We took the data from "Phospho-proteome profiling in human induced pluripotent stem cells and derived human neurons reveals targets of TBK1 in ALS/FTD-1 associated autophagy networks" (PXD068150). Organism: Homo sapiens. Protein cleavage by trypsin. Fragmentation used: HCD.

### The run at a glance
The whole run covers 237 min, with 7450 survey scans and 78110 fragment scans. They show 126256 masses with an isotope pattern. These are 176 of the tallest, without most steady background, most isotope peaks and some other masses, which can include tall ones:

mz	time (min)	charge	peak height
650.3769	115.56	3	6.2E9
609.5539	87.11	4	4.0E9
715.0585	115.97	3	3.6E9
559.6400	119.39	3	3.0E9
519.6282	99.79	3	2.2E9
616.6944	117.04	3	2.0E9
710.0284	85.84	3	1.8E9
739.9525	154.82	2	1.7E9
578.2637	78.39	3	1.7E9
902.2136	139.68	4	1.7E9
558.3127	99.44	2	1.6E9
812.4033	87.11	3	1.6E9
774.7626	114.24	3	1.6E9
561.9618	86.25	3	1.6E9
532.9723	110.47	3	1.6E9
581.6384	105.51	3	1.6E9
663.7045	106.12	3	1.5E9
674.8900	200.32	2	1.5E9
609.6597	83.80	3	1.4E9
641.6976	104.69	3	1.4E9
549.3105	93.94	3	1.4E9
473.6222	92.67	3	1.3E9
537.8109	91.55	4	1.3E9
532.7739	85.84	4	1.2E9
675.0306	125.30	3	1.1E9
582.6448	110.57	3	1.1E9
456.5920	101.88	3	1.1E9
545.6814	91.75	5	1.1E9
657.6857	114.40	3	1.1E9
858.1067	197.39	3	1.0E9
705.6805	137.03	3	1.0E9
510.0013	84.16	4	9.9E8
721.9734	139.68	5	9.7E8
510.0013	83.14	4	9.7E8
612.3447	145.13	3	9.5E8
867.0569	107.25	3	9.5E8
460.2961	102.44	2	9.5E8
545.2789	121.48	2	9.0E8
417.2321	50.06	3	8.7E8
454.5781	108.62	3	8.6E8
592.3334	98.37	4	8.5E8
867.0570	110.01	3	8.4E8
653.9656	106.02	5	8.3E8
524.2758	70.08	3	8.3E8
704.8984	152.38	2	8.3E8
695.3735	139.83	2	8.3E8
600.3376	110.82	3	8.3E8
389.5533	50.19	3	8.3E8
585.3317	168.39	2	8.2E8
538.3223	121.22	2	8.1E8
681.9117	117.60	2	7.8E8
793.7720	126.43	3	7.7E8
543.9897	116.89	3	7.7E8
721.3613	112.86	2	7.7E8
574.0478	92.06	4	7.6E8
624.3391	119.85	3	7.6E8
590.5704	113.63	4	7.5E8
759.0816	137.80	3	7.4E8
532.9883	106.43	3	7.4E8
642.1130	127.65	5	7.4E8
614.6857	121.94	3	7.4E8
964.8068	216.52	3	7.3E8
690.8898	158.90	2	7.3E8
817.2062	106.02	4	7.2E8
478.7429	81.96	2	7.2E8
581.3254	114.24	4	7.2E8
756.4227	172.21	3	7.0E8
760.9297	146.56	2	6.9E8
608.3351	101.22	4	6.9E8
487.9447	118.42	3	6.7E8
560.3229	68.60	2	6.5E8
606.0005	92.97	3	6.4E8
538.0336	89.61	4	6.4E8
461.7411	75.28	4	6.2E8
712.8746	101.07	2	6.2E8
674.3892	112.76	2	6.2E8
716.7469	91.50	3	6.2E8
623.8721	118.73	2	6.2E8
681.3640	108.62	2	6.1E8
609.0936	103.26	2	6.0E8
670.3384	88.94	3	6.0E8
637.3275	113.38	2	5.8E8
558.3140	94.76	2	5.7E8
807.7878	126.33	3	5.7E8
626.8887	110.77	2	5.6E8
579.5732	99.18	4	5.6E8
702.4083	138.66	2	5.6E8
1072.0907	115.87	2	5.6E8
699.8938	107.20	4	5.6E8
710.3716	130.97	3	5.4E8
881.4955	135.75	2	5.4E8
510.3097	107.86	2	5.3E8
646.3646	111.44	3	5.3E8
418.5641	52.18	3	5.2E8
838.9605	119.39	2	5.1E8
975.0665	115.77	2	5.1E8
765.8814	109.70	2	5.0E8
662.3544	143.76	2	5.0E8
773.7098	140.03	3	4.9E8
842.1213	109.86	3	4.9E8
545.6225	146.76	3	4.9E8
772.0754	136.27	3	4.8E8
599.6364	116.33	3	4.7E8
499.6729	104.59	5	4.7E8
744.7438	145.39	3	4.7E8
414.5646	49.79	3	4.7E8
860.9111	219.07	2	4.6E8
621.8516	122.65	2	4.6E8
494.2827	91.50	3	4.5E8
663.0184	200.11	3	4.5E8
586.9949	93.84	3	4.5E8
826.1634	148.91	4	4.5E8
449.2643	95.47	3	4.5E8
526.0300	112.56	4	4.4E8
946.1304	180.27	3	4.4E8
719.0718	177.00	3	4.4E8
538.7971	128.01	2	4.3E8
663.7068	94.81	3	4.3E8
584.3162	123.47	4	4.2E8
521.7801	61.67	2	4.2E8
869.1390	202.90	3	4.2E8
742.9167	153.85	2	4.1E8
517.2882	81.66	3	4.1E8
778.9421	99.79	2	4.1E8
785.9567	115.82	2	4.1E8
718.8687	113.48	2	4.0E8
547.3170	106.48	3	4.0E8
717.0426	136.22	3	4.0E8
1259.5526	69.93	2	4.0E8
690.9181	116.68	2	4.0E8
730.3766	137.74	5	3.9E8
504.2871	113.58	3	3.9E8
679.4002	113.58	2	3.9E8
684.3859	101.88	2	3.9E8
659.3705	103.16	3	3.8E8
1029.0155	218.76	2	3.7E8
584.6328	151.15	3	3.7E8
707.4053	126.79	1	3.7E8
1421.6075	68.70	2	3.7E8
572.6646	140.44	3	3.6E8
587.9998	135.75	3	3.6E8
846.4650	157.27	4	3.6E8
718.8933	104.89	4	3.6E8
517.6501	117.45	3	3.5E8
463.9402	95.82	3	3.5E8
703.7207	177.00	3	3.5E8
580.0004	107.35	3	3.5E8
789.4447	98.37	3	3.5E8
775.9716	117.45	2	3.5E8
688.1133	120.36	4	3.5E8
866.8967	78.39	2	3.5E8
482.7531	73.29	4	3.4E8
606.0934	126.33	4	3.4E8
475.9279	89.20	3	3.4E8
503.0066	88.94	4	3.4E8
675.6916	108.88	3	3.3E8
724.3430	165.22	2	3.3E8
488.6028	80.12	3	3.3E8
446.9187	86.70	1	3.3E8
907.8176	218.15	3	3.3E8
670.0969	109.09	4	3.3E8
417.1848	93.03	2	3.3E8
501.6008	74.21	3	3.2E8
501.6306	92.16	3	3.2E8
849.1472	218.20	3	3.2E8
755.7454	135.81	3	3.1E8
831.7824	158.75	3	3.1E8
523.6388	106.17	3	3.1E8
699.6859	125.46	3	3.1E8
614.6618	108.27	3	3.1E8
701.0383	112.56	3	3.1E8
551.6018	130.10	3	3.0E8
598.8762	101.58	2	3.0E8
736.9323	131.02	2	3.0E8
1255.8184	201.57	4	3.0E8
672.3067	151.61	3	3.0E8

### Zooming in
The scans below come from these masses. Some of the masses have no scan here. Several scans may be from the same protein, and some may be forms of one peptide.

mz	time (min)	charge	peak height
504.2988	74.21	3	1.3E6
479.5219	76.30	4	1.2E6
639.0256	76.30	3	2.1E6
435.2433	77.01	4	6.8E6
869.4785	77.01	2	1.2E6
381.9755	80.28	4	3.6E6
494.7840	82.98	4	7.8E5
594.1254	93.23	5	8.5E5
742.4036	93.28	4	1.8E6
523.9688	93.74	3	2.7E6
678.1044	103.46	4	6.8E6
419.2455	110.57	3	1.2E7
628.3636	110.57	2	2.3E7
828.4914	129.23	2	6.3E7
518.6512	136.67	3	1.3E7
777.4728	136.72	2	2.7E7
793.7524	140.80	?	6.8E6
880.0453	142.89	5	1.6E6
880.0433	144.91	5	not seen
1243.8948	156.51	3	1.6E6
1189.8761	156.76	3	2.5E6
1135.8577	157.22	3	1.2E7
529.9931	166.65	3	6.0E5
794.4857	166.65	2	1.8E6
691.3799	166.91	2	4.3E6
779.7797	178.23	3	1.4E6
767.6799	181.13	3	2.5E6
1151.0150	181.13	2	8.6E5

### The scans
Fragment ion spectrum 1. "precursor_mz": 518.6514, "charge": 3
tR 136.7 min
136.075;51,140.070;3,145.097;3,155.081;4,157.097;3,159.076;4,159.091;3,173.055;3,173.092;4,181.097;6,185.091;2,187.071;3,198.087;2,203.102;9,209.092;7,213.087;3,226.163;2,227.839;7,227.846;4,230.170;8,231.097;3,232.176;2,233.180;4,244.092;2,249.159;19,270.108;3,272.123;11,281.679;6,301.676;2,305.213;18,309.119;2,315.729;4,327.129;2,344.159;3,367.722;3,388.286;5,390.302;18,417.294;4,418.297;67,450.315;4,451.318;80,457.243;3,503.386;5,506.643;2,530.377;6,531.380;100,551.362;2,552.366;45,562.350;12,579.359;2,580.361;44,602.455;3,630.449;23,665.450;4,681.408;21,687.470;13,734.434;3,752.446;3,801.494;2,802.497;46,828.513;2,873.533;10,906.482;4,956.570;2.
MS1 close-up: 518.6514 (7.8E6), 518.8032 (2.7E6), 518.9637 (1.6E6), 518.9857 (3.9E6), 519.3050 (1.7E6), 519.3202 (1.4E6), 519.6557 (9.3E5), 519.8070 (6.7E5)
Best match: (+304.21)-IIVGDATEK(+304.21)
How sure: 99%
Assigned peaks: 451.318 (y1), 226.163 (y1++), 580.361 (y2), 681.408 (y3), 752.446 (y4), 418.297 (b1), 531.380 (b2), 630.449 (b3), 687.470 (b4), 802.497 (b5), 873.533 (b6), 562.350 (y2-H2O), 281.679 (y2-H2O++), 734.434 (y4-H2O), 367.722 (y4-H2O++), 906.482 (y6-H2O), 956.570 (b7-H2O), 390.302 (a1), 503.386 (a2), 602.455 (a3), 145.097 (internal AT-CO), 155.081 (internal AT-H2O), 157.097 (internal VG), 159.076 (internal DA-CO), 173.055 (internal GD), 173.092 (internal AT), 187.071 (internal DA), 203.102 (internal TE-CO), 213.087 (internal TE-H2O), 231.097 (internal TE), 244.092 (internal GDA), 272.123 (internal VGD), 305.213 (whole tag)

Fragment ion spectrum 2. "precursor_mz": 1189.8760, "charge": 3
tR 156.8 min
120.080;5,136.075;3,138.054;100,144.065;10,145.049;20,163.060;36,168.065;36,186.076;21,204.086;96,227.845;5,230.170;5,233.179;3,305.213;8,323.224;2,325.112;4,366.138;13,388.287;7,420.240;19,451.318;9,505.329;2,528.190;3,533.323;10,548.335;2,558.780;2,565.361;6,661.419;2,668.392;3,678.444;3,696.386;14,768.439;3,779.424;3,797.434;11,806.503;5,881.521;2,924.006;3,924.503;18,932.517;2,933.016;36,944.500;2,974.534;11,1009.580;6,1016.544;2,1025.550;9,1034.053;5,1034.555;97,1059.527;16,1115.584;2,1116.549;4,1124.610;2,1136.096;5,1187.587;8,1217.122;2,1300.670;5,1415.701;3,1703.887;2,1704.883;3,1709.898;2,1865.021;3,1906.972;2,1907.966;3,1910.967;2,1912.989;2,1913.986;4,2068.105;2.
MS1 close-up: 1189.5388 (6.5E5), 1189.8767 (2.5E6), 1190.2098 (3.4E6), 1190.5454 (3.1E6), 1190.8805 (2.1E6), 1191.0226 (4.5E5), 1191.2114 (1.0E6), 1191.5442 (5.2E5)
Best match: (+304.21)-DIYTFDGALN(+1702.58)K(+304.21)
How sure: 90%
Assigned peaks: 451.318 (y1), 565.361 (y2), 678.444 (y3), 806.503 (y5), 420.240 (b1), 533.323 (b2), 696.386 (b3), 797.434 (b4), 944.500 (b5), 1059.527 (b6), 1116.549 (b7), 1187.587 (b8), 1300.670 (b9), 548.335 (y2-NH3), 661.419 (y3-NH3), 779.424 (b4-H2O), 505.329 (a2), 668.392 (a3), 138.054 (ox HexNAc fragment), 144.065 (ox HexNAc fragment), 168.065 (ox HexNAc-2H2O), 186.076 (ox HexNAc-H2O), 204.086 (ox HexNAc), 366.138 (ox HexHexNAc), 528.190 (ox Hex2HexNAc), 933.016 (Y0++), 1034.555 (Y1++), 1136.096 (Y2++), 1217.122 (Y3++), 1865.021 (Y0), 2068.105 (Y1), 120.080 (imm(F)), 136.075 (imm(Y)), 305.213 (whole tag)

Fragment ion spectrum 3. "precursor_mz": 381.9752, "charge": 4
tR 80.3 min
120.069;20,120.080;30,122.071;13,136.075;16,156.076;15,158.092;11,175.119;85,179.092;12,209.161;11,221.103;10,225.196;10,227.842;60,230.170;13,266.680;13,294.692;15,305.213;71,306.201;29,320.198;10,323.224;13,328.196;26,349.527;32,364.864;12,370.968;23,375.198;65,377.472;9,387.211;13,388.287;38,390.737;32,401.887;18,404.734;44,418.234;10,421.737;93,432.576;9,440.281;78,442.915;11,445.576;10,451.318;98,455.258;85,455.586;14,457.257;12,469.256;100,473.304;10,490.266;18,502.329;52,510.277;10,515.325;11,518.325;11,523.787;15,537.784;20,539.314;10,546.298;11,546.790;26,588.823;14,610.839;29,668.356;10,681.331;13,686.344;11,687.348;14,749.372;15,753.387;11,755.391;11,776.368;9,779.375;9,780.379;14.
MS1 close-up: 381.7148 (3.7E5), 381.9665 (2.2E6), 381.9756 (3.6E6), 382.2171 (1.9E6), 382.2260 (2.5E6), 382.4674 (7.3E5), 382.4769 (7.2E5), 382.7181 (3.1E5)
Best match: (+304.21)-ARFEEHK(+304.21)
How sure: 95%
Assigned peaks: 451.318 (y1), 294.692 (y2++), 266.680 (b2++), 404.734 (b4++), 469.256 (b5++), 537.784 (b6++), 515.325 (b2-NH3), 377.472 (precursor-H2O++++), 120.080 (imm(F)), 305.213 (whole tag)

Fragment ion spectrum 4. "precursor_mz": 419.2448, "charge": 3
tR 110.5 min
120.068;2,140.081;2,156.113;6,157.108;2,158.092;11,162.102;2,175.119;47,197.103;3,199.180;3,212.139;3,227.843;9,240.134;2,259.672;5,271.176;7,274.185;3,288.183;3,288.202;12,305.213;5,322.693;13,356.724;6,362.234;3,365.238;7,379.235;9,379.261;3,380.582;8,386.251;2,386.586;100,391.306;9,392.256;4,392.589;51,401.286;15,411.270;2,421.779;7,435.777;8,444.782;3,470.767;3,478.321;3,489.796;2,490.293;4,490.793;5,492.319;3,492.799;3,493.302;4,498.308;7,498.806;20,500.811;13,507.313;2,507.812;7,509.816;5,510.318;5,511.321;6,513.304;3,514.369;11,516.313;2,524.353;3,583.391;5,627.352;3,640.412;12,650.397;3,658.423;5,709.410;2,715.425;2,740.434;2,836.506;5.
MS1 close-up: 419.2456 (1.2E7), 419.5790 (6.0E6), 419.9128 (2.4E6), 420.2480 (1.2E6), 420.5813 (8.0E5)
Best match: (+304.21)-GRGS(+79.97)LLLR
How sure: 99%
Assigned peaks: 175.119 (y1), 288.202 (y2), 401.286 (y3), 514.369 (y4), 362.234 (b1), 259.672 (b2++), 288.183 (b3++), 157.108 (y1-H2O), 158.092 (y1-NH3), 271.176 (y2-NH3), 583.391 (y5-H3PO4), 640.412 (y6-H3PO4), 322.693 (b4-H3PO4++), 379.235 (b5-H3PO4++), 435.777 (b6-H3PO4++), 492.319 (b7-H3PO4++), 386.586 (precursor-H3PO4+++), 305.213 (whole tag)

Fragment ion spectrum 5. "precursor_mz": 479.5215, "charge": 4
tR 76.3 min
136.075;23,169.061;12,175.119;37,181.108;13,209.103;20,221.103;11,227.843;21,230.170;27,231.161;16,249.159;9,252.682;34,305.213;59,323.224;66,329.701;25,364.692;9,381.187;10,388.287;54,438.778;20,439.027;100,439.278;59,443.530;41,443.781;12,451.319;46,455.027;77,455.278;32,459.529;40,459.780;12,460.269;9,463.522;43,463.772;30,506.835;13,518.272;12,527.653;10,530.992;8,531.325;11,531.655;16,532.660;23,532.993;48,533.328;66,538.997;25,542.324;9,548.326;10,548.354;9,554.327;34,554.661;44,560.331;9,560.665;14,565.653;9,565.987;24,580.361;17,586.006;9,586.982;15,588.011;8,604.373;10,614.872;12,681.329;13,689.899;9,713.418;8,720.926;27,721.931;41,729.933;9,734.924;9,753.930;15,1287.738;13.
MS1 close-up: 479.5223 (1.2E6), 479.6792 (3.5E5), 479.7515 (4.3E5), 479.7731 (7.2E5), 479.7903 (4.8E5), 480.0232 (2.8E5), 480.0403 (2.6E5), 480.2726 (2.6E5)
Best match: (+304.21)-RQS(+79.97)M(+15.99)K(+304.21)EK(+304.21)
How sure: 90%
Assigned peaks: 451.319 (y1), 580.361 (y2), 506.835 (y3++), 231.161 (b1++), 614.872 (y5-H3PO4++), 329.701 (b3-H3PO4++), 455.027 (precursor-H3PO4++++), 463.522 (precursor-CH4SO++++), 305.213 (whole tag), 455.278 (precursor-H3PO4++++ 13C), 463.772 (precursor-CH4SO++++ 13C)

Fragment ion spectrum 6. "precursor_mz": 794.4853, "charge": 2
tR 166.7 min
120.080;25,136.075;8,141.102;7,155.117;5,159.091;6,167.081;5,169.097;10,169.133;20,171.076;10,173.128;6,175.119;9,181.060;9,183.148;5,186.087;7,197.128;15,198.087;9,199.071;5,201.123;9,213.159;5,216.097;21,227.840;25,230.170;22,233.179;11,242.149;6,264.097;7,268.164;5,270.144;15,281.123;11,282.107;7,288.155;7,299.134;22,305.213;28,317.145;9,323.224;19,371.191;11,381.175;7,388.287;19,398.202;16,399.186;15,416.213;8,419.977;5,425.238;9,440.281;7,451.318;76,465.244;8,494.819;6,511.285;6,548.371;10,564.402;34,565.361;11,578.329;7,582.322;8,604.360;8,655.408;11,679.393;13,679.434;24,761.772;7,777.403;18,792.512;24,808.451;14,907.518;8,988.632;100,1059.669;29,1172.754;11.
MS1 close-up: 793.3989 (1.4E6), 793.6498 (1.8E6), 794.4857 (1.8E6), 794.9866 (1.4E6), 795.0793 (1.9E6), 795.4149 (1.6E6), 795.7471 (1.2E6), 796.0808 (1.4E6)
Best match: QSTVLAPVIDLK(+304.21)
How sure: 99%
Assigned peaks: 451.318 (y1), 564.402 (y2), 679.434 (y3), 792.512 (y4), 988.632 (y6), 494.819 (y6++), 1059.669 (y7), 1172.754 (y8), 216.097 (b2), 317.145 (b3), 416.213 (b4), 198.087 (b2-H2O), 199.071 (b2-NH3), 299.134 (b3-H2O), 398.202 (b4-H2O), 399.186 (b4-NH3), 511.285 (b5-H2O), 582.322 (b6-H2O), 141.102 (internal AP-CO), 169.097 (internal AP), 169.133 (internal PV-CO), 173.128 (internal TV-CO), 197.128 (internal PV), 201.123 (internal TV), 213.159 (internal VL), 268.164 (internal APV), 270.144 (internal STV-H2O), 288.155 (internal STV), 425.238 (internal PVID), 305.213 (whole tag)

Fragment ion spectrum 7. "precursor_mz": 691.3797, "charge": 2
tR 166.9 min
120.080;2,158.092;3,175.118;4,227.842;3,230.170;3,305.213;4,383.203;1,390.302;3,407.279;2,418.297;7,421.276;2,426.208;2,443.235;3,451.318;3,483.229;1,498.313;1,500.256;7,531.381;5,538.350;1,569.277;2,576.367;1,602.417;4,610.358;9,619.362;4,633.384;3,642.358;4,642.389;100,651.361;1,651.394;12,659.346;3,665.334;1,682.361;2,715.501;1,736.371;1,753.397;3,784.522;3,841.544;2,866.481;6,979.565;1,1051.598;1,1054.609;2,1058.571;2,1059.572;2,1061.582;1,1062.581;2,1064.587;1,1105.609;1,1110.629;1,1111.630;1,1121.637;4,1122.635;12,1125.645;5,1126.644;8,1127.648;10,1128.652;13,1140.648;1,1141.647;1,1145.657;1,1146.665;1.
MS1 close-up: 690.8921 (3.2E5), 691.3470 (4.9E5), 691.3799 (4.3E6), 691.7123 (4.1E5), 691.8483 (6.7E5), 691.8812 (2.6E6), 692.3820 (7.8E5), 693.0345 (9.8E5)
Best match: (+304.21)-LLALS(+79.97)GPGGGR
How sure: 99%
Assigned peaks: 175.118 (y1), 443.235 (y5), 500.256 (y6), 418.297 (b1), 531.381 (b2), 602.417 (b3), 715.501 (b4), 158.092 (y1-NH3), 426.208 (y5-NH3), 483.229 (y6-NH3), 569.277 (y7-H3PO4), 753.397 (y9-H3PO4), 866.481 (y10-H3PO4), 784.522 (b5-H3PO4), 841.544 (b6-H3PO4), 390.302 (a1), 642.389 (precursor-H3PO4++), 305.213 (whole tag)

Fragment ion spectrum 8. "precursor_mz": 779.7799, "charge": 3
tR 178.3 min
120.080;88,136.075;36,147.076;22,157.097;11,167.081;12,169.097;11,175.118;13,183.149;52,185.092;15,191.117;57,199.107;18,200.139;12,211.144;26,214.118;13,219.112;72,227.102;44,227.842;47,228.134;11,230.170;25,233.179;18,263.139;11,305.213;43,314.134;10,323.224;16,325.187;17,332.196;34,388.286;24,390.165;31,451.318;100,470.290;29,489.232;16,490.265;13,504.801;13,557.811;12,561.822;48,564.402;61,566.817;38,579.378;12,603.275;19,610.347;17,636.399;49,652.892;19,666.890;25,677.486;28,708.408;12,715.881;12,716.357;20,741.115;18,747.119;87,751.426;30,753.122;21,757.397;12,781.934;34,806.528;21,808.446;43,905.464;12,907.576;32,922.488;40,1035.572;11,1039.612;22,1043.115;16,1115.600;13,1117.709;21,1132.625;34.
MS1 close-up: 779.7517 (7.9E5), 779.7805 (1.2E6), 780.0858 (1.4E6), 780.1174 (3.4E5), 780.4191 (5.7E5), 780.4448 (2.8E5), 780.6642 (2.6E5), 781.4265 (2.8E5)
Best match: (+304.21)-K(+304.21)SDS(+79.97)NPLTEILK(+304.21)
How sure: 98%
Assigned peaks: 451.318 (y1), 564.402 (y2), 677.486 (y3), 806.528 (y4), 907.576 (y5), 1117.709 (y7), 757.397 (y10++), 470.290 (b3++), 715.881 (b7++), 708.408 (y10-H3PO4++), 504.801 (b4-H3PO4++), 561.822 (b5-H3PO4++), 610.347 (b6-H3PO4++), 666.890 (b7-H3PO4++), 781.934 (b9-H3PO4++), 747.119 (precursor-H3PO4+++), 325.187 (internal NPL), 305.213 (whole tag)

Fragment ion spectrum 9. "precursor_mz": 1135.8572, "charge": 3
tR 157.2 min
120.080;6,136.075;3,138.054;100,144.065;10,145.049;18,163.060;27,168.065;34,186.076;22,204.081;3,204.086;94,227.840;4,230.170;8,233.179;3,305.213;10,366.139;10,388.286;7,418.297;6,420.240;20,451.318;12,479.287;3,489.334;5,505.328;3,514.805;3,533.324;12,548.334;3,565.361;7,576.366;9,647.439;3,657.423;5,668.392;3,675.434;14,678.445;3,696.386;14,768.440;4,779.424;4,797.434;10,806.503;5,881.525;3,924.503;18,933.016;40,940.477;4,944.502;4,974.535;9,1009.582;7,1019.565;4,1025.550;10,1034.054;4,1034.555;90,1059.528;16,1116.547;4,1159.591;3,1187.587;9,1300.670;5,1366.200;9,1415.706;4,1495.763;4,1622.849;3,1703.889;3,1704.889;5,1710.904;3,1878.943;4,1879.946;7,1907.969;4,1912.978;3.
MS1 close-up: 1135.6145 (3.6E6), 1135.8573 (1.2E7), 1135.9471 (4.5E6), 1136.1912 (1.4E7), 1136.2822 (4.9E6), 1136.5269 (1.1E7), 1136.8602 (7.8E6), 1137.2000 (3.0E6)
Best match: (+304.21)-DIYTFDGALN(+1540.53)K(+304.21)
How sure: 90%
Assigned peaks: 451.318 (y1), 565.361 (y2), 678.445 (y3), 806.503 (y5), 420.240 (b1), 533.324 (b2), 696.386 (b3), 797.434 (b4), 944.502 (b5), 1059.528 (b6), 1116.547 (b7), 1187.587 (b8), 1300.670 (b9), 548.334 (y2-NH3), 779.424 (b4-H2O), 505.328 (a2), 668.392 (a3), 1159.591 (a8), 138.054 (ox HexNAc fragment), 144.065 (ox HexNAc fragment), 168.065 (ox HexNAc-2H2O), 186.076 (ox HexNAc-H2O), 204.086 (ox HexNAc), 366.139 (ox HexHexNAc), 933.016 (Y0++), 1034.555 (Y1++), 120.080 (imm(F)), 136.075 (imm(Y)), 305.213 (whole tag)

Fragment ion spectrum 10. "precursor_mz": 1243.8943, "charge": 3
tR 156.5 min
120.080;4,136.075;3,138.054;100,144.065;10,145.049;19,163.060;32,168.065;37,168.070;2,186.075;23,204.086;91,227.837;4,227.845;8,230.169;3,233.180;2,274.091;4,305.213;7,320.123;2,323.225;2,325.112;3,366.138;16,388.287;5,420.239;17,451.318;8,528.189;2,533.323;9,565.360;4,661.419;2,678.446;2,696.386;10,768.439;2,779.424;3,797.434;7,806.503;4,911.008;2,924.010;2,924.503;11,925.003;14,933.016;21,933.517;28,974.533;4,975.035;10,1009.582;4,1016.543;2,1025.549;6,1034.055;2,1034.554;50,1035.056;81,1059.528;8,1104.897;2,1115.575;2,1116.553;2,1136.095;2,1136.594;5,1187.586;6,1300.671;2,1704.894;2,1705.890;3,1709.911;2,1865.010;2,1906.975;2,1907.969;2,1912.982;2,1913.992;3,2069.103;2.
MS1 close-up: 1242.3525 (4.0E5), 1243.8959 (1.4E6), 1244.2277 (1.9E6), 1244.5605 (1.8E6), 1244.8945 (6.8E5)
Best match: (+304.21)-DIYTFDGALNK(+304.21) carrying about 1865 Da of N-glycan of unsettled composition
How sure: 90%
Assigned peaks: 451.318 (y1), 565.360 (y2), 678.446 (y3), 806.503 (y5), 420.239 (b1), 533.323 (b2), 696.386 (b3), 797.434 (b4), 1059.528 (b6), 1116.553 (b7), 1187.586 (b8), 1300.671 (b9), 661.419 (y3-NH3), 779.424 (b4-H2O), 138.054 (ox HexNAc fragment), 144.065 (ox HexNAc fragment), 168.065 (ox HexNAc-2H2O), 186.075 (ox HexNAc-H2O), 204.086 (ox HexNAc), 366.138 (ox HexHexNAc), 528.189 (ox Hex2HexNAc), 933.016 (Y0++), 1034.554 (Y1++), 1136.095 (Y2++), 1865.010 (Y0), 320.123 (internal FDG), 120.080 (imm(F)), 136.075 (imm(Y)), 305.213 (whole tag), 933.517 (Y0++ 13C), 1035.056 (Y1++ 13C), 1136.594 (Y2++ 13C)

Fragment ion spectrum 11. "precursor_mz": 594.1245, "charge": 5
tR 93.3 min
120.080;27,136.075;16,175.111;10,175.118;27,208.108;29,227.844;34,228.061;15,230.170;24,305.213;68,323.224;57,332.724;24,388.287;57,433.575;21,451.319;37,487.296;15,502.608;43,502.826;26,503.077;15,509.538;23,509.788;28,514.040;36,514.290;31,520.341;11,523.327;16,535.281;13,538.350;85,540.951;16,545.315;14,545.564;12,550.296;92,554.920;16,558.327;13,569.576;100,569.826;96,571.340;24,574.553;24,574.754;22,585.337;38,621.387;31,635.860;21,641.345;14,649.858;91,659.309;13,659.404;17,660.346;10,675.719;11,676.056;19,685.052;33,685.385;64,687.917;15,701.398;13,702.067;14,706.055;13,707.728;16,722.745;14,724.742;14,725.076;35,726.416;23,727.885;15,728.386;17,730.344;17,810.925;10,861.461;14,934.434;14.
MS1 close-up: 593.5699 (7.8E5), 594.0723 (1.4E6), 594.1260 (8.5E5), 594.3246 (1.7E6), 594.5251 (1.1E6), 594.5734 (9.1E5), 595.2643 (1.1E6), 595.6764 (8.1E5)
Best match: (+304.21)-RRPESAPAESS(+79.97)PSK(+304.21)IM(+15.99)SK(+304.21)
How sure: 75%
Next best: (+304.21)-RRPESAPAES(+79.97)SPSK(+304.21)IM(+15.99)SK(+304.21) [15%]
Assigned peaks (top candidate): 451.319 (y1), 538.350 (y2), 685.385 (y3), 659.404 (y6++), 585.337 (b8++), 649.858 (b9++), 433.575 (b9+++), 520.341 (y2-H2O), 621.387 (y3-CH4SO), 641.345 (b9-NH3++), 727.885 (b11-H3PO4++), 305.213 (whole tag), 728.386 (b11-H3PO4++ 13C)

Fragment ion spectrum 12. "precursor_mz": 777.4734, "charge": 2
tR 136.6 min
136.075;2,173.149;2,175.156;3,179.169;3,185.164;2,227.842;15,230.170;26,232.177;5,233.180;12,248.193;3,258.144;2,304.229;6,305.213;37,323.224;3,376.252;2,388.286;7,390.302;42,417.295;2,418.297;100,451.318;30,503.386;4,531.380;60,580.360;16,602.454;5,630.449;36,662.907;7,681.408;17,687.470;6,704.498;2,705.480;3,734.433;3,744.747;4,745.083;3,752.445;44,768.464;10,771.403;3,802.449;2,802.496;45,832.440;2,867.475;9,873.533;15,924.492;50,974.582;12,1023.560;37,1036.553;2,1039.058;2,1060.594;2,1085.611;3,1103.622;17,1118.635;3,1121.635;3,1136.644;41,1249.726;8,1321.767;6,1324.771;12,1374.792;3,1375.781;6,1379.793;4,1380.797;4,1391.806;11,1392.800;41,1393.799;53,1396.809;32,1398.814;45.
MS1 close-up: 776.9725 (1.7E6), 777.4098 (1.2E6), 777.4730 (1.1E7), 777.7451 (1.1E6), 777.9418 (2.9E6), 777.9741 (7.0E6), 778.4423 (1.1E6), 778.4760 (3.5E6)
Same neutral mass as scan 1, at another charge and at about the same time. Recurring here: that scan's b3, b4, b5, b6, y1, y2, y3 and y4.
Best match: (+304.21)-IIVGDATEK(+304.21)
How sure: 99%
Assigned peaks: 451.318 (y1), 580.360 (y2), 681.408 (y3), 752.445 (y4), 867.475 (y5), 924.492 (y6), 1023.560 (y7), 1136.644 (y8), 418.297 (b1), 531.380 (b2), 630.449 (b3), 687.470 (b4), 802.496 (b5), 873.533 (b6), 974.582 (b7), 1103.622 (b8), 734.433 (y4-H2O), 1118.635 (y8-H2O), 1085.611 (b8-H2O), 390.302 (a1), 503.386 (a2), 602.454 (a3), 768.464 (precursor-H2O++), 305.213 (whole tag)

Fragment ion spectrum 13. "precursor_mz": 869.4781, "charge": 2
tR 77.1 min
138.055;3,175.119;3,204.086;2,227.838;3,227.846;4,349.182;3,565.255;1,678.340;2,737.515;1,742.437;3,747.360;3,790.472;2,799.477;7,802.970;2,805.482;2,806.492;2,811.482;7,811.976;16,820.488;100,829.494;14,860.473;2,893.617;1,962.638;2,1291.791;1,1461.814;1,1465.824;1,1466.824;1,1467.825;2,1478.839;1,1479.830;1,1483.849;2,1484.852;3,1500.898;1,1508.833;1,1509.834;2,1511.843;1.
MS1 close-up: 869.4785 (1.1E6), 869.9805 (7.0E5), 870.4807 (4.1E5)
Best match: (+304.21)-K(+304.21)RS(+79.97)ISESSR
How sure: 99%
Assigned peaks: 175.119 (y1), 349.182 (y3), 565.255 (y5), 678.340 (y6), 737.515 (b1), 893.617 (b2), 747.360 (y7-H3PO4), 962.638 (b3-H3PO4), 1291.791 (b6-H3PO4), 820.488 (precursor-H3PO4++), 860.473 (precursor-H2O++)

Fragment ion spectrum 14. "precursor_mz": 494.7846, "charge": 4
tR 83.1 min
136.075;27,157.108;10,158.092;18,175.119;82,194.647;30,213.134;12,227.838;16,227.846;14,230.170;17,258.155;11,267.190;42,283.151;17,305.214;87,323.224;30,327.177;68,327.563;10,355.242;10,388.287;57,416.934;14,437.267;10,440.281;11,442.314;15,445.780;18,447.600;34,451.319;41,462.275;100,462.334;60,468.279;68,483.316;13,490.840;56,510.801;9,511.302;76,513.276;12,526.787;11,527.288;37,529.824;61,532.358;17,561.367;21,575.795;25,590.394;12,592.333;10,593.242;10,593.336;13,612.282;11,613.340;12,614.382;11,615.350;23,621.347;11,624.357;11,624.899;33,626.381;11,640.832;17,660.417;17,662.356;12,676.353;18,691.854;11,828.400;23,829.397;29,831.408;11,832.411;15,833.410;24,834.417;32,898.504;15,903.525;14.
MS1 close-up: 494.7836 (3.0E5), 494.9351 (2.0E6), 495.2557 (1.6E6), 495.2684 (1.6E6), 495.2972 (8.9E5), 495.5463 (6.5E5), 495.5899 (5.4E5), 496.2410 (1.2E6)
Best match: (+304.21)-K(+304.21)VETGQIENGHR
How sure: 90%
Assigned peaks: 175.119 (y1), 612.282 (y5), 483.316 (b3++), 626.381 (b6++), 157.108 (y1-H2O), 158.092 (y1-NH3), 305.214 (whole tag)

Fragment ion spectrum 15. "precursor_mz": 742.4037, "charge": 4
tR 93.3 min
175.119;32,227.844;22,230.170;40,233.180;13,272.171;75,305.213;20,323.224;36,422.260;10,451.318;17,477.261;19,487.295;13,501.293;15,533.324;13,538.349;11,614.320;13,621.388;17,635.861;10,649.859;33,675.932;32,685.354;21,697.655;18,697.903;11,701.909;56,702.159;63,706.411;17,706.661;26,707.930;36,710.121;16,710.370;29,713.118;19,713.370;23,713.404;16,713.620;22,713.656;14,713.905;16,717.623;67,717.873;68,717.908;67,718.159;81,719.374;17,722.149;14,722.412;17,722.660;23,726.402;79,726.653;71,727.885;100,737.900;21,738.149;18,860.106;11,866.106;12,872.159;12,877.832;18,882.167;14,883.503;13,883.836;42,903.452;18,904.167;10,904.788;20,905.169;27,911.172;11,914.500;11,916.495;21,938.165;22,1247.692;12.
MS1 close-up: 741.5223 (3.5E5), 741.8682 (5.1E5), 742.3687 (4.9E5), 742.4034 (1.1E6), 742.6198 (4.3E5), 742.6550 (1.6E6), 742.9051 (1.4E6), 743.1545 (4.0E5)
Best match: (+304.21)-RRPESAPAESS(+79.97)PSK(+304.21)IM(+15.99)SK(+304.21)
How sure: 90%
Assigned peaks: 451.318 (y1), 538.349 (y2), 707.930 (y7++), 422.260 (b4++), 501.293 (b6++), 649.859 (b9++), 621.388 (y3-CH4SO), 675.932 (y7-CH4SO++), 727.885 (b11-H3PO4++), 717.908 (precursor-H3PO4++++), 726.402 (precursor-CH4SO++++), 737.900 (precursor-H2O++++), 738.149 (precursor-NH3++++), 305.213 (whole tag), 718.159 (precursor-H3PO4++++ 13C), 726.653 (precursor-CH4SO++++ 13C)

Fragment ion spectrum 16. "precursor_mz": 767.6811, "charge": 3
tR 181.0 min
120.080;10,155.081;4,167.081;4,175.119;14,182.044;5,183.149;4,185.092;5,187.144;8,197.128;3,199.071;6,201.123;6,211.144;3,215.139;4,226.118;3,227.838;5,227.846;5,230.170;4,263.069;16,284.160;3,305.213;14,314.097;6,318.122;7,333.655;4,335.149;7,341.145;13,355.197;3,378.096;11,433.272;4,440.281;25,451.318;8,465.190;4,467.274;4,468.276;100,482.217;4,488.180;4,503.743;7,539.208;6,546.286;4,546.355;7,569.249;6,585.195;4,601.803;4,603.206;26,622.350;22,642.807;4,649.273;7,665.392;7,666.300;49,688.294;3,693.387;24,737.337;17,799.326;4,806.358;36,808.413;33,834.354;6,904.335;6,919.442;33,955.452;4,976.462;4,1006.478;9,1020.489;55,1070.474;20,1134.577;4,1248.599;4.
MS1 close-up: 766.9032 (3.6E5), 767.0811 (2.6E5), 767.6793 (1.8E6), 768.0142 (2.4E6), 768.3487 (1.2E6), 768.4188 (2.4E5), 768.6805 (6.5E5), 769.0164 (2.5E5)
Best match: (+304.21)-YPGADM(+15.99)DITLS(+79.97)APSFC(+57.02)R
How sure: 99%
Assigned peaks: 175.119 (y1), 335.149 (y2), 482.217 (y3), 569.249 (y4), 666.300 (y5), 333.655 (y5++), 737.337 (y6), 904.335 (y7), 468.276 (b1), 622.350 (b3), 693.387 (b4), 808.413 (b5), 955.452 (b6), 1070.474 (b7), 318.122 (y2-NH3), 465.190 (y3-NH3), 649.273 (y5-NH3), 806.358 (y7-H3PO4), 919.442 (y8-H3PO4), 1020.489 (y9-H3PO4), 1248.599 (y11-H3PO4), 1006.478 (b7-CH4SO), 440.281 (a1), 665.392 (a4), 155.081 (internal PG), 167.081 (internal PS-H2O), 185.092 (internal PS), 187.144 (internal IT-CO), 197.128 (internal IT-H2O), 215.139 (internal IT), 226.118 (internal PGA), 263.069 (internal DM(+15.99)), 341.145 (internal PGAD), 378.096 (internal DM(+15.99)D), 488.180 (internal PGADM(+15.99)), 603.206 (internal PGADM(+15.99)D), 120.080 (imm(F)), 305.213 (whole tag)

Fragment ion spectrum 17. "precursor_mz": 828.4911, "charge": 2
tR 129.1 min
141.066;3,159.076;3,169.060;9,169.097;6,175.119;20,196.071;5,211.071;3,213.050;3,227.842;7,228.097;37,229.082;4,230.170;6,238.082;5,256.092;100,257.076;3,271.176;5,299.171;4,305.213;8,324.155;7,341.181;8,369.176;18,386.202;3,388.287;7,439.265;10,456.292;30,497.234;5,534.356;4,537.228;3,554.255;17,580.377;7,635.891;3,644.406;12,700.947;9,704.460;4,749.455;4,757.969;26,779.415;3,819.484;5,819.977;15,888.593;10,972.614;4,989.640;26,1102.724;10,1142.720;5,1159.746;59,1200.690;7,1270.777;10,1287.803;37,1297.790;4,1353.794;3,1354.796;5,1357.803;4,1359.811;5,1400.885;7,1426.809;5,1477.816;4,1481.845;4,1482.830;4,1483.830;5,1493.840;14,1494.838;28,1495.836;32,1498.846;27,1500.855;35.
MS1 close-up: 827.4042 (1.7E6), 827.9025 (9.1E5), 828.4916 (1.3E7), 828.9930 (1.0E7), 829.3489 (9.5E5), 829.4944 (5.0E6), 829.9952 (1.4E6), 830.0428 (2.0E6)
Best match: not identified

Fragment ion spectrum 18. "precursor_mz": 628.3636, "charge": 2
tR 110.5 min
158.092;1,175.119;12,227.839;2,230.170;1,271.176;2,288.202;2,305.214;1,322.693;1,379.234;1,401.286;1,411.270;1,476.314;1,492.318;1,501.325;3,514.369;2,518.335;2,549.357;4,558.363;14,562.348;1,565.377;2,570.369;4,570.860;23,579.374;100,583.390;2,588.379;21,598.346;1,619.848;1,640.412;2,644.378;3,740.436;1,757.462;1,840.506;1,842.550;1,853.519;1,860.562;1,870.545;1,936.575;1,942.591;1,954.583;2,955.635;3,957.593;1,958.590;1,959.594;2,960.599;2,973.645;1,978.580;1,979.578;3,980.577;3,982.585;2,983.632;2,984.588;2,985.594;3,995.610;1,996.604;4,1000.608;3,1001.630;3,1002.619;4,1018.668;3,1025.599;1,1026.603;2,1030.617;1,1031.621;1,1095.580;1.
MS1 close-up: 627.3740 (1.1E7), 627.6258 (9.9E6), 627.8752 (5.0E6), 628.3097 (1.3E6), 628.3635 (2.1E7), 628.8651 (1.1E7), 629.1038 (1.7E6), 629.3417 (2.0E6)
Same neutral mass as scan 4, in a different charge state and at about the same time. Shared peaks include that scan's y1, y2, y3 and y4.
Best match: (+304.21)-GRGS(+79.97)LLLR
How sure: 99%
Assigned peaks: 175.119 (y1), 288.202 (y2), 401.286 (y3), 514.369 (y4), 518.335 (b2), 158.092 (y1-NH3), 271.176 (y2-NH3), 583.390 (y5-H3PO4), 640.412 (y6-H3PO4), 644.378 (b4-H3PO4), 322.693 (b4-H3PO4++), 757.462 (b5-H3PO4), 379.234 (b5-H3PO4++), 870.545 (b6-H3PO4), 983.632 (b7-H3PO4), 492.318 (b7-H3PO4++), 579.374 (precursor-H3PO4++), 619.848 (precursor-NH3++), 305.214 (whole tag)

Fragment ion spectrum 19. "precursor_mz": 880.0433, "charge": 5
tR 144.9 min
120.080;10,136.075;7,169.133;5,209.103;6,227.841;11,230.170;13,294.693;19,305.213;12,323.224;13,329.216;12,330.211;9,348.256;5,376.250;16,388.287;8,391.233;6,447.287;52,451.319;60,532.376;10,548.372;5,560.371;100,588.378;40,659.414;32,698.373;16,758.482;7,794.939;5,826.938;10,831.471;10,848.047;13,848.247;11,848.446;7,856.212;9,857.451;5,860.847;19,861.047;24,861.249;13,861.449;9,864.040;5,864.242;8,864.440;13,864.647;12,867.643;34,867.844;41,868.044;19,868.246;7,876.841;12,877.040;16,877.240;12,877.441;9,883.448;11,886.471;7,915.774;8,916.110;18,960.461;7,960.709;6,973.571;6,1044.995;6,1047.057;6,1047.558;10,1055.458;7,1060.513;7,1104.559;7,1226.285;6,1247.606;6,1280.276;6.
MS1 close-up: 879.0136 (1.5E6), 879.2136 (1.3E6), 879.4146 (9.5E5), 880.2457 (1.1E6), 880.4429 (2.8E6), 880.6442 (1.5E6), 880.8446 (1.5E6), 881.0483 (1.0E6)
Best match: (+304.21)-AAIPPPVYEEQDRPRS(+79.97)PTGPSNSFLANM(+15.99)GGTVAHK(+304.21)
How sure: 75%
Next best: (+304.21)-AAIPPPVYEEQDRPRSPTGPS(+79.97)NSFLANM(+15.99)GGTVAHK(+304.21) [5%]
Assigned peaks (top candidate): 451.319 (y1), 588.378 (y2), 294.693 (y2++), 659.414 (y3), 330.211 (y3++), 758.482 (y4), 973.571 (y7), 826.938 (y13++), 376.250 (b1), 447.287 (b2), 560.371 (b3), 877.441 (b21+++), 794.939 (y13-CH4SO++), 1047.057 (b16-H3PO4++), 348.256 (a1), 532.376 (a3), 209.103 (internal AH), 391.233 (internal PPPV), 120.080 (imm(F)), 136.075 (imm(Y)), 305.213 (whole tag), 1047.558 (b16-H3PO4++ 13C)

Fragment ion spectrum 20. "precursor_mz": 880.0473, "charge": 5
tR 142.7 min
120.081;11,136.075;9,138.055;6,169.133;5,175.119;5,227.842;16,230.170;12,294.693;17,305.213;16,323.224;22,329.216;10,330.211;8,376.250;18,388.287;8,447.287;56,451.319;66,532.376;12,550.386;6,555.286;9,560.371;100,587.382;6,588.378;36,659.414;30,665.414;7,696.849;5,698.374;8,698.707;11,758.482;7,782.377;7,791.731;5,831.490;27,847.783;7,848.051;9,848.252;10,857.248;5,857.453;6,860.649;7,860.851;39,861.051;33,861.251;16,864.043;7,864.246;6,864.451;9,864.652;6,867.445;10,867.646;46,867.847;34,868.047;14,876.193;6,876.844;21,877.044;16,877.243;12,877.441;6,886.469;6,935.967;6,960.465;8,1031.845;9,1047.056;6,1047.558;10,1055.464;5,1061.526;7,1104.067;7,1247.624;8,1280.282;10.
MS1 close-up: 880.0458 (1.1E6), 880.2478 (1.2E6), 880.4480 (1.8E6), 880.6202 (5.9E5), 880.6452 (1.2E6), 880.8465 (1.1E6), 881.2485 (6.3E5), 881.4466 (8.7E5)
Best match: (+304.21)-AAIPPPVYEEQDRPRS(+79.97)PTGPSNSFLANM(+15.99)GGTVAHK(+304.21)
How sure: 70%
Next best: (+304.21)-AAIPPPVYEEQDRPRSPTGPSNS(+79.97)FLANM(+15.99)GGTVAHK(+304.21) [5%]; (+304.21)-AAIPPPVYEEQDRPRSPTGPS(+79.97)NSFLANM(+15.99)GGTVAHK(+304.21) [5%]
Assigned peaks (top candidate): 451.319 (y1), 588.378 (y2), 294.693 (y2++), 659.414 (y3), 330.211 (y3++), 758.482 (y4), 376.250 (b1), 447.287 (b2), 560.371 (b3), 877.441 (b21+++), 1047.056 (b16-H3PO4++), 532.376 (a3), 120.081 (imm(F)), 136.075 (imm(Y)), 305.213 (whole tag), 1047.558 (b16-H3PO4++ 13C)

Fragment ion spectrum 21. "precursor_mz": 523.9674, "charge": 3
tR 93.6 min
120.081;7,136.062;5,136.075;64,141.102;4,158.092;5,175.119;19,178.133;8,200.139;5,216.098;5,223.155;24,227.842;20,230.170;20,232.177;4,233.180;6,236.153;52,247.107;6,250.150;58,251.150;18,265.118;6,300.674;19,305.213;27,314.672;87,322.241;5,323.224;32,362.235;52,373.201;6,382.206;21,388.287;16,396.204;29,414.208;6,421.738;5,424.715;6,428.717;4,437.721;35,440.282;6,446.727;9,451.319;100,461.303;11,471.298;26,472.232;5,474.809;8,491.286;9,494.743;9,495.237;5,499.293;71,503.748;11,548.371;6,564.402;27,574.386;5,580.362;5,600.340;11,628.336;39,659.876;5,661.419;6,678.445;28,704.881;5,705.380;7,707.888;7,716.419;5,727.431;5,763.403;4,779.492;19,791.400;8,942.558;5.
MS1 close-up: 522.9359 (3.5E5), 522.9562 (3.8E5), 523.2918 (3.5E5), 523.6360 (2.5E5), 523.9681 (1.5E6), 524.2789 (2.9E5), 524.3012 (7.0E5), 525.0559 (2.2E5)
Best match: (+304.21)-GHEYTNIK(+304.21)
How sure: 99%
Assigned peaks: 451.319 (y1), 564.402 (y2), 678.445 (y3), 779.492 (y4), 942.558 (y5), 362.235 (b1), 499.293 (b2), 250.150 (b2++), 628.336 (b3), 314.672 (b3++), 791.400 (b4), 396.204 (b4++), 446.727 (b5++), 503.748 (b6++), 661.419 (y3-NH3), 437.721 (b5-H2O++), 494.743 (b6-H2O++), 495.237 (b6-NH3++), 471.298 (a2), 600.340 (a3), 763.403 (a4), 216.098 (internal TN), 247.107 (internal YT-H2O), 265.118 (internal YT), 136.075 (imm(Y)), 305.213 (whole tag)

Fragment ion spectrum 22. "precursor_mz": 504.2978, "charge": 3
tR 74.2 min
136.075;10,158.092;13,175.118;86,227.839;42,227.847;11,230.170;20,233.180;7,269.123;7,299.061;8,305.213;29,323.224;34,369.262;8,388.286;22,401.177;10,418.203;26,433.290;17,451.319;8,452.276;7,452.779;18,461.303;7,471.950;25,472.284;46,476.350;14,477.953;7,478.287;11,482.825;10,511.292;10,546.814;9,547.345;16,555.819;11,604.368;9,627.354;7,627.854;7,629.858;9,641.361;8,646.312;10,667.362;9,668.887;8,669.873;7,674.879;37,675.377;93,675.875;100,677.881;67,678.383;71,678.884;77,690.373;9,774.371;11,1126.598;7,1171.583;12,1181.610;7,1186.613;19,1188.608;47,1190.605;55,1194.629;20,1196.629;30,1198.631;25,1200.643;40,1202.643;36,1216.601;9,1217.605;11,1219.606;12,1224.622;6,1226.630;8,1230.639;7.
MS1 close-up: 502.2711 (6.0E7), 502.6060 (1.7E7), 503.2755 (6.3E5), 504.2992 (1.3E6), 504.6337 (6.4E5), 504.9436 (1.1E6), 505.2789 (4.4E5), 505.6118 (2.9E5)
Best match: (+304.21)-K(+304.21)QVENER
How sure: 99%
Assigned peaks: 175.118 (y1), 418.203 (y3), 646.312 (y5), 774.371 (y6), 369.262 (b1++), 433.290 (b2++), 482.825 (b3++), 547.345 (b4++), 604.368 (b5++), 668.887 (b6++), 158.092 (y1-NH3), 401.177 (y3-NH3), 305.213 (whole tag)

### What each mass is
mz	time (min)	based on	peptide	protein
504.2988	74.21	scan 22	(+304.21)-K(+304.21)QVENER	PNN
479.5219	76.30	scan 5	(+304.21)-RQS(+79.97)M(+15.99)K(+304.21)EK(+304.21)	PNN
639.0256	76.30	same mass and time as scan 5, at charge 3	(+304.21)-RQS(+79.97)M(+15.99)K(+304.21)EK(+304.21)	PNN
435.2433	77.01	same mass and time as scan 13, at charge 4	(+304.21)-K(+304.21)RS(+79.97)ISESSR	PNN
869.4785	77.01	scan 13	(+304.21)-K(+304.21)RS(+79.97)ISESSR	PNN
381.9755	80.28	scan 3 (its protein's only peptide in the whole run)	(+304.21)-ARFEEHK(+304.21)	NDUFB9 (rests on one peptide)
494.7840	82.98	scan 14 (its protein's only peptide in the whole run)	(+304.21)-K(+304.21)VETGQIENGHR	TTC17 (rests on one peptide)
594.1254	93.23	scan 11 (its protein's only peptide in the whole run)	(+304.21)-RRPESAPAESS(+79.97)PSK(+304.21)IM(+15.99)SK(+304.21) (site uncertain)	SOS1 (rests on one peptide)
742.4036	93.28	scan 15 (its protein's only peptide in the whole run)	(+304.21)-RRPESAPAESS(+79.97)PSK(+304.21)IM(+15.99)SK(+304.21)	SOS1 (rests on one peptide)
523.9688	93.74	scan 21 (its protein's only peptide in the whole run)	(+304.21)-GHEYTNIK(+304.21)	PTPN11 (rests on one peptide)
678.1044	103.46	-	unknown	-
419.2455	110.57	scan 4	(+304.21)-GRGS(+79.97)LLLR	PNN
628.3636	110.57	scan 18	(+304.21)-GRGS(+79.97)LLLR	PNN
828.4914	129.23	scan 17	unknown	-
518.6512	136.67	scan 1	(+304.21)-IIVGDATEK(+304.21)	RBM17
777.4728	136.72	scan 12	(+304.21)-IIVGDATEK(+304.21)	RBM17
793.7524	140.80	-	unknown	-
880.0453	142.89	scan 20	(+304.21)-AAIPPPVYEEQDRPRS(+79.97)PTGPSNSFLANM(+15.99)GGTVAHK(+304.21) (uncertain)	RBM17, if the peptide is right
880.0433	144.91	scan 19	(+304.21)-AAIPPPVYEEQDRPRS(+79.97)PTGPSNSFLANM(+15.99)GGTVAHK(+304.21) (site uncertain)	RBM17
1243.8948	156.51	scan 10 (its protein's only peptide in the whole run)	(+304.21)-DIYTFDGALNK(+304.21), glycosylated (about 1865 Da of glycan, composition uncertain)	CD47 (rests on one peptide)
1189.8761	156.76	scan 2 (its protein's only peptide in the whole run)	(+304.21)-DIYTFDGALN(+1702.58)K(+304.21)	CD47 (rests on one peptide)
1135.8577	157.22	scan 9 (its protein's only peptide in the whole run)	(+304.21)-DIYTFDGALN(+1540.53)K(+304.21)	CD47 (rests on one peptide)
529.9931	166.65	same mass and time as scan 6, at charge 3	QSTVLAPVIDLK(+304.21)	RBM17
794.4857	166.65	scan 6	QSTVLAPVIDLK(+304.21)	RBM17
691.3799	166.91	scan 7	(+304.21)-LLALS(+79.97)GPGGGR	PNN
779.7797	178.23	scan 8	(+304.21)-K(+304.21)SDS(+79.97)NPLTEILK(+304.21)	RBM17
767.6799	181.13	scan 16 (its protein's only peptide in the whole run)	(+304.21)-YPGADM(+15.99)DITLS(+79.97)APSFC(+57.02)R	DEPDC1B (rests on one peptide)
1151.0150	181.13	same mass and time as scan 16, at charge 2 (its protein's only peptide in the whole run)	(+304.21)-YPGADM(+15.99)DITLS(+79.97)APSFC(+57.02)R	DEPDC1B (rests on one peptide)

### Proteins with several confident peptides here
- Scans 1, 6, 8, 12 and 19: 4 peptides of Splicing factor 45 (RBM17, Q96I25). These scans cover residues 47-58, 207-241, 277-285 and 290-301 of its 401 residues. Scan 20 may belong here too.
- Scans 4, 5, 7, 13, 18 and 22: 5 peptides of Pinin (PNN, Q9H307). These scans cover residues 44-62, 186-192, 287-293 and 688-696 of its 717 residues.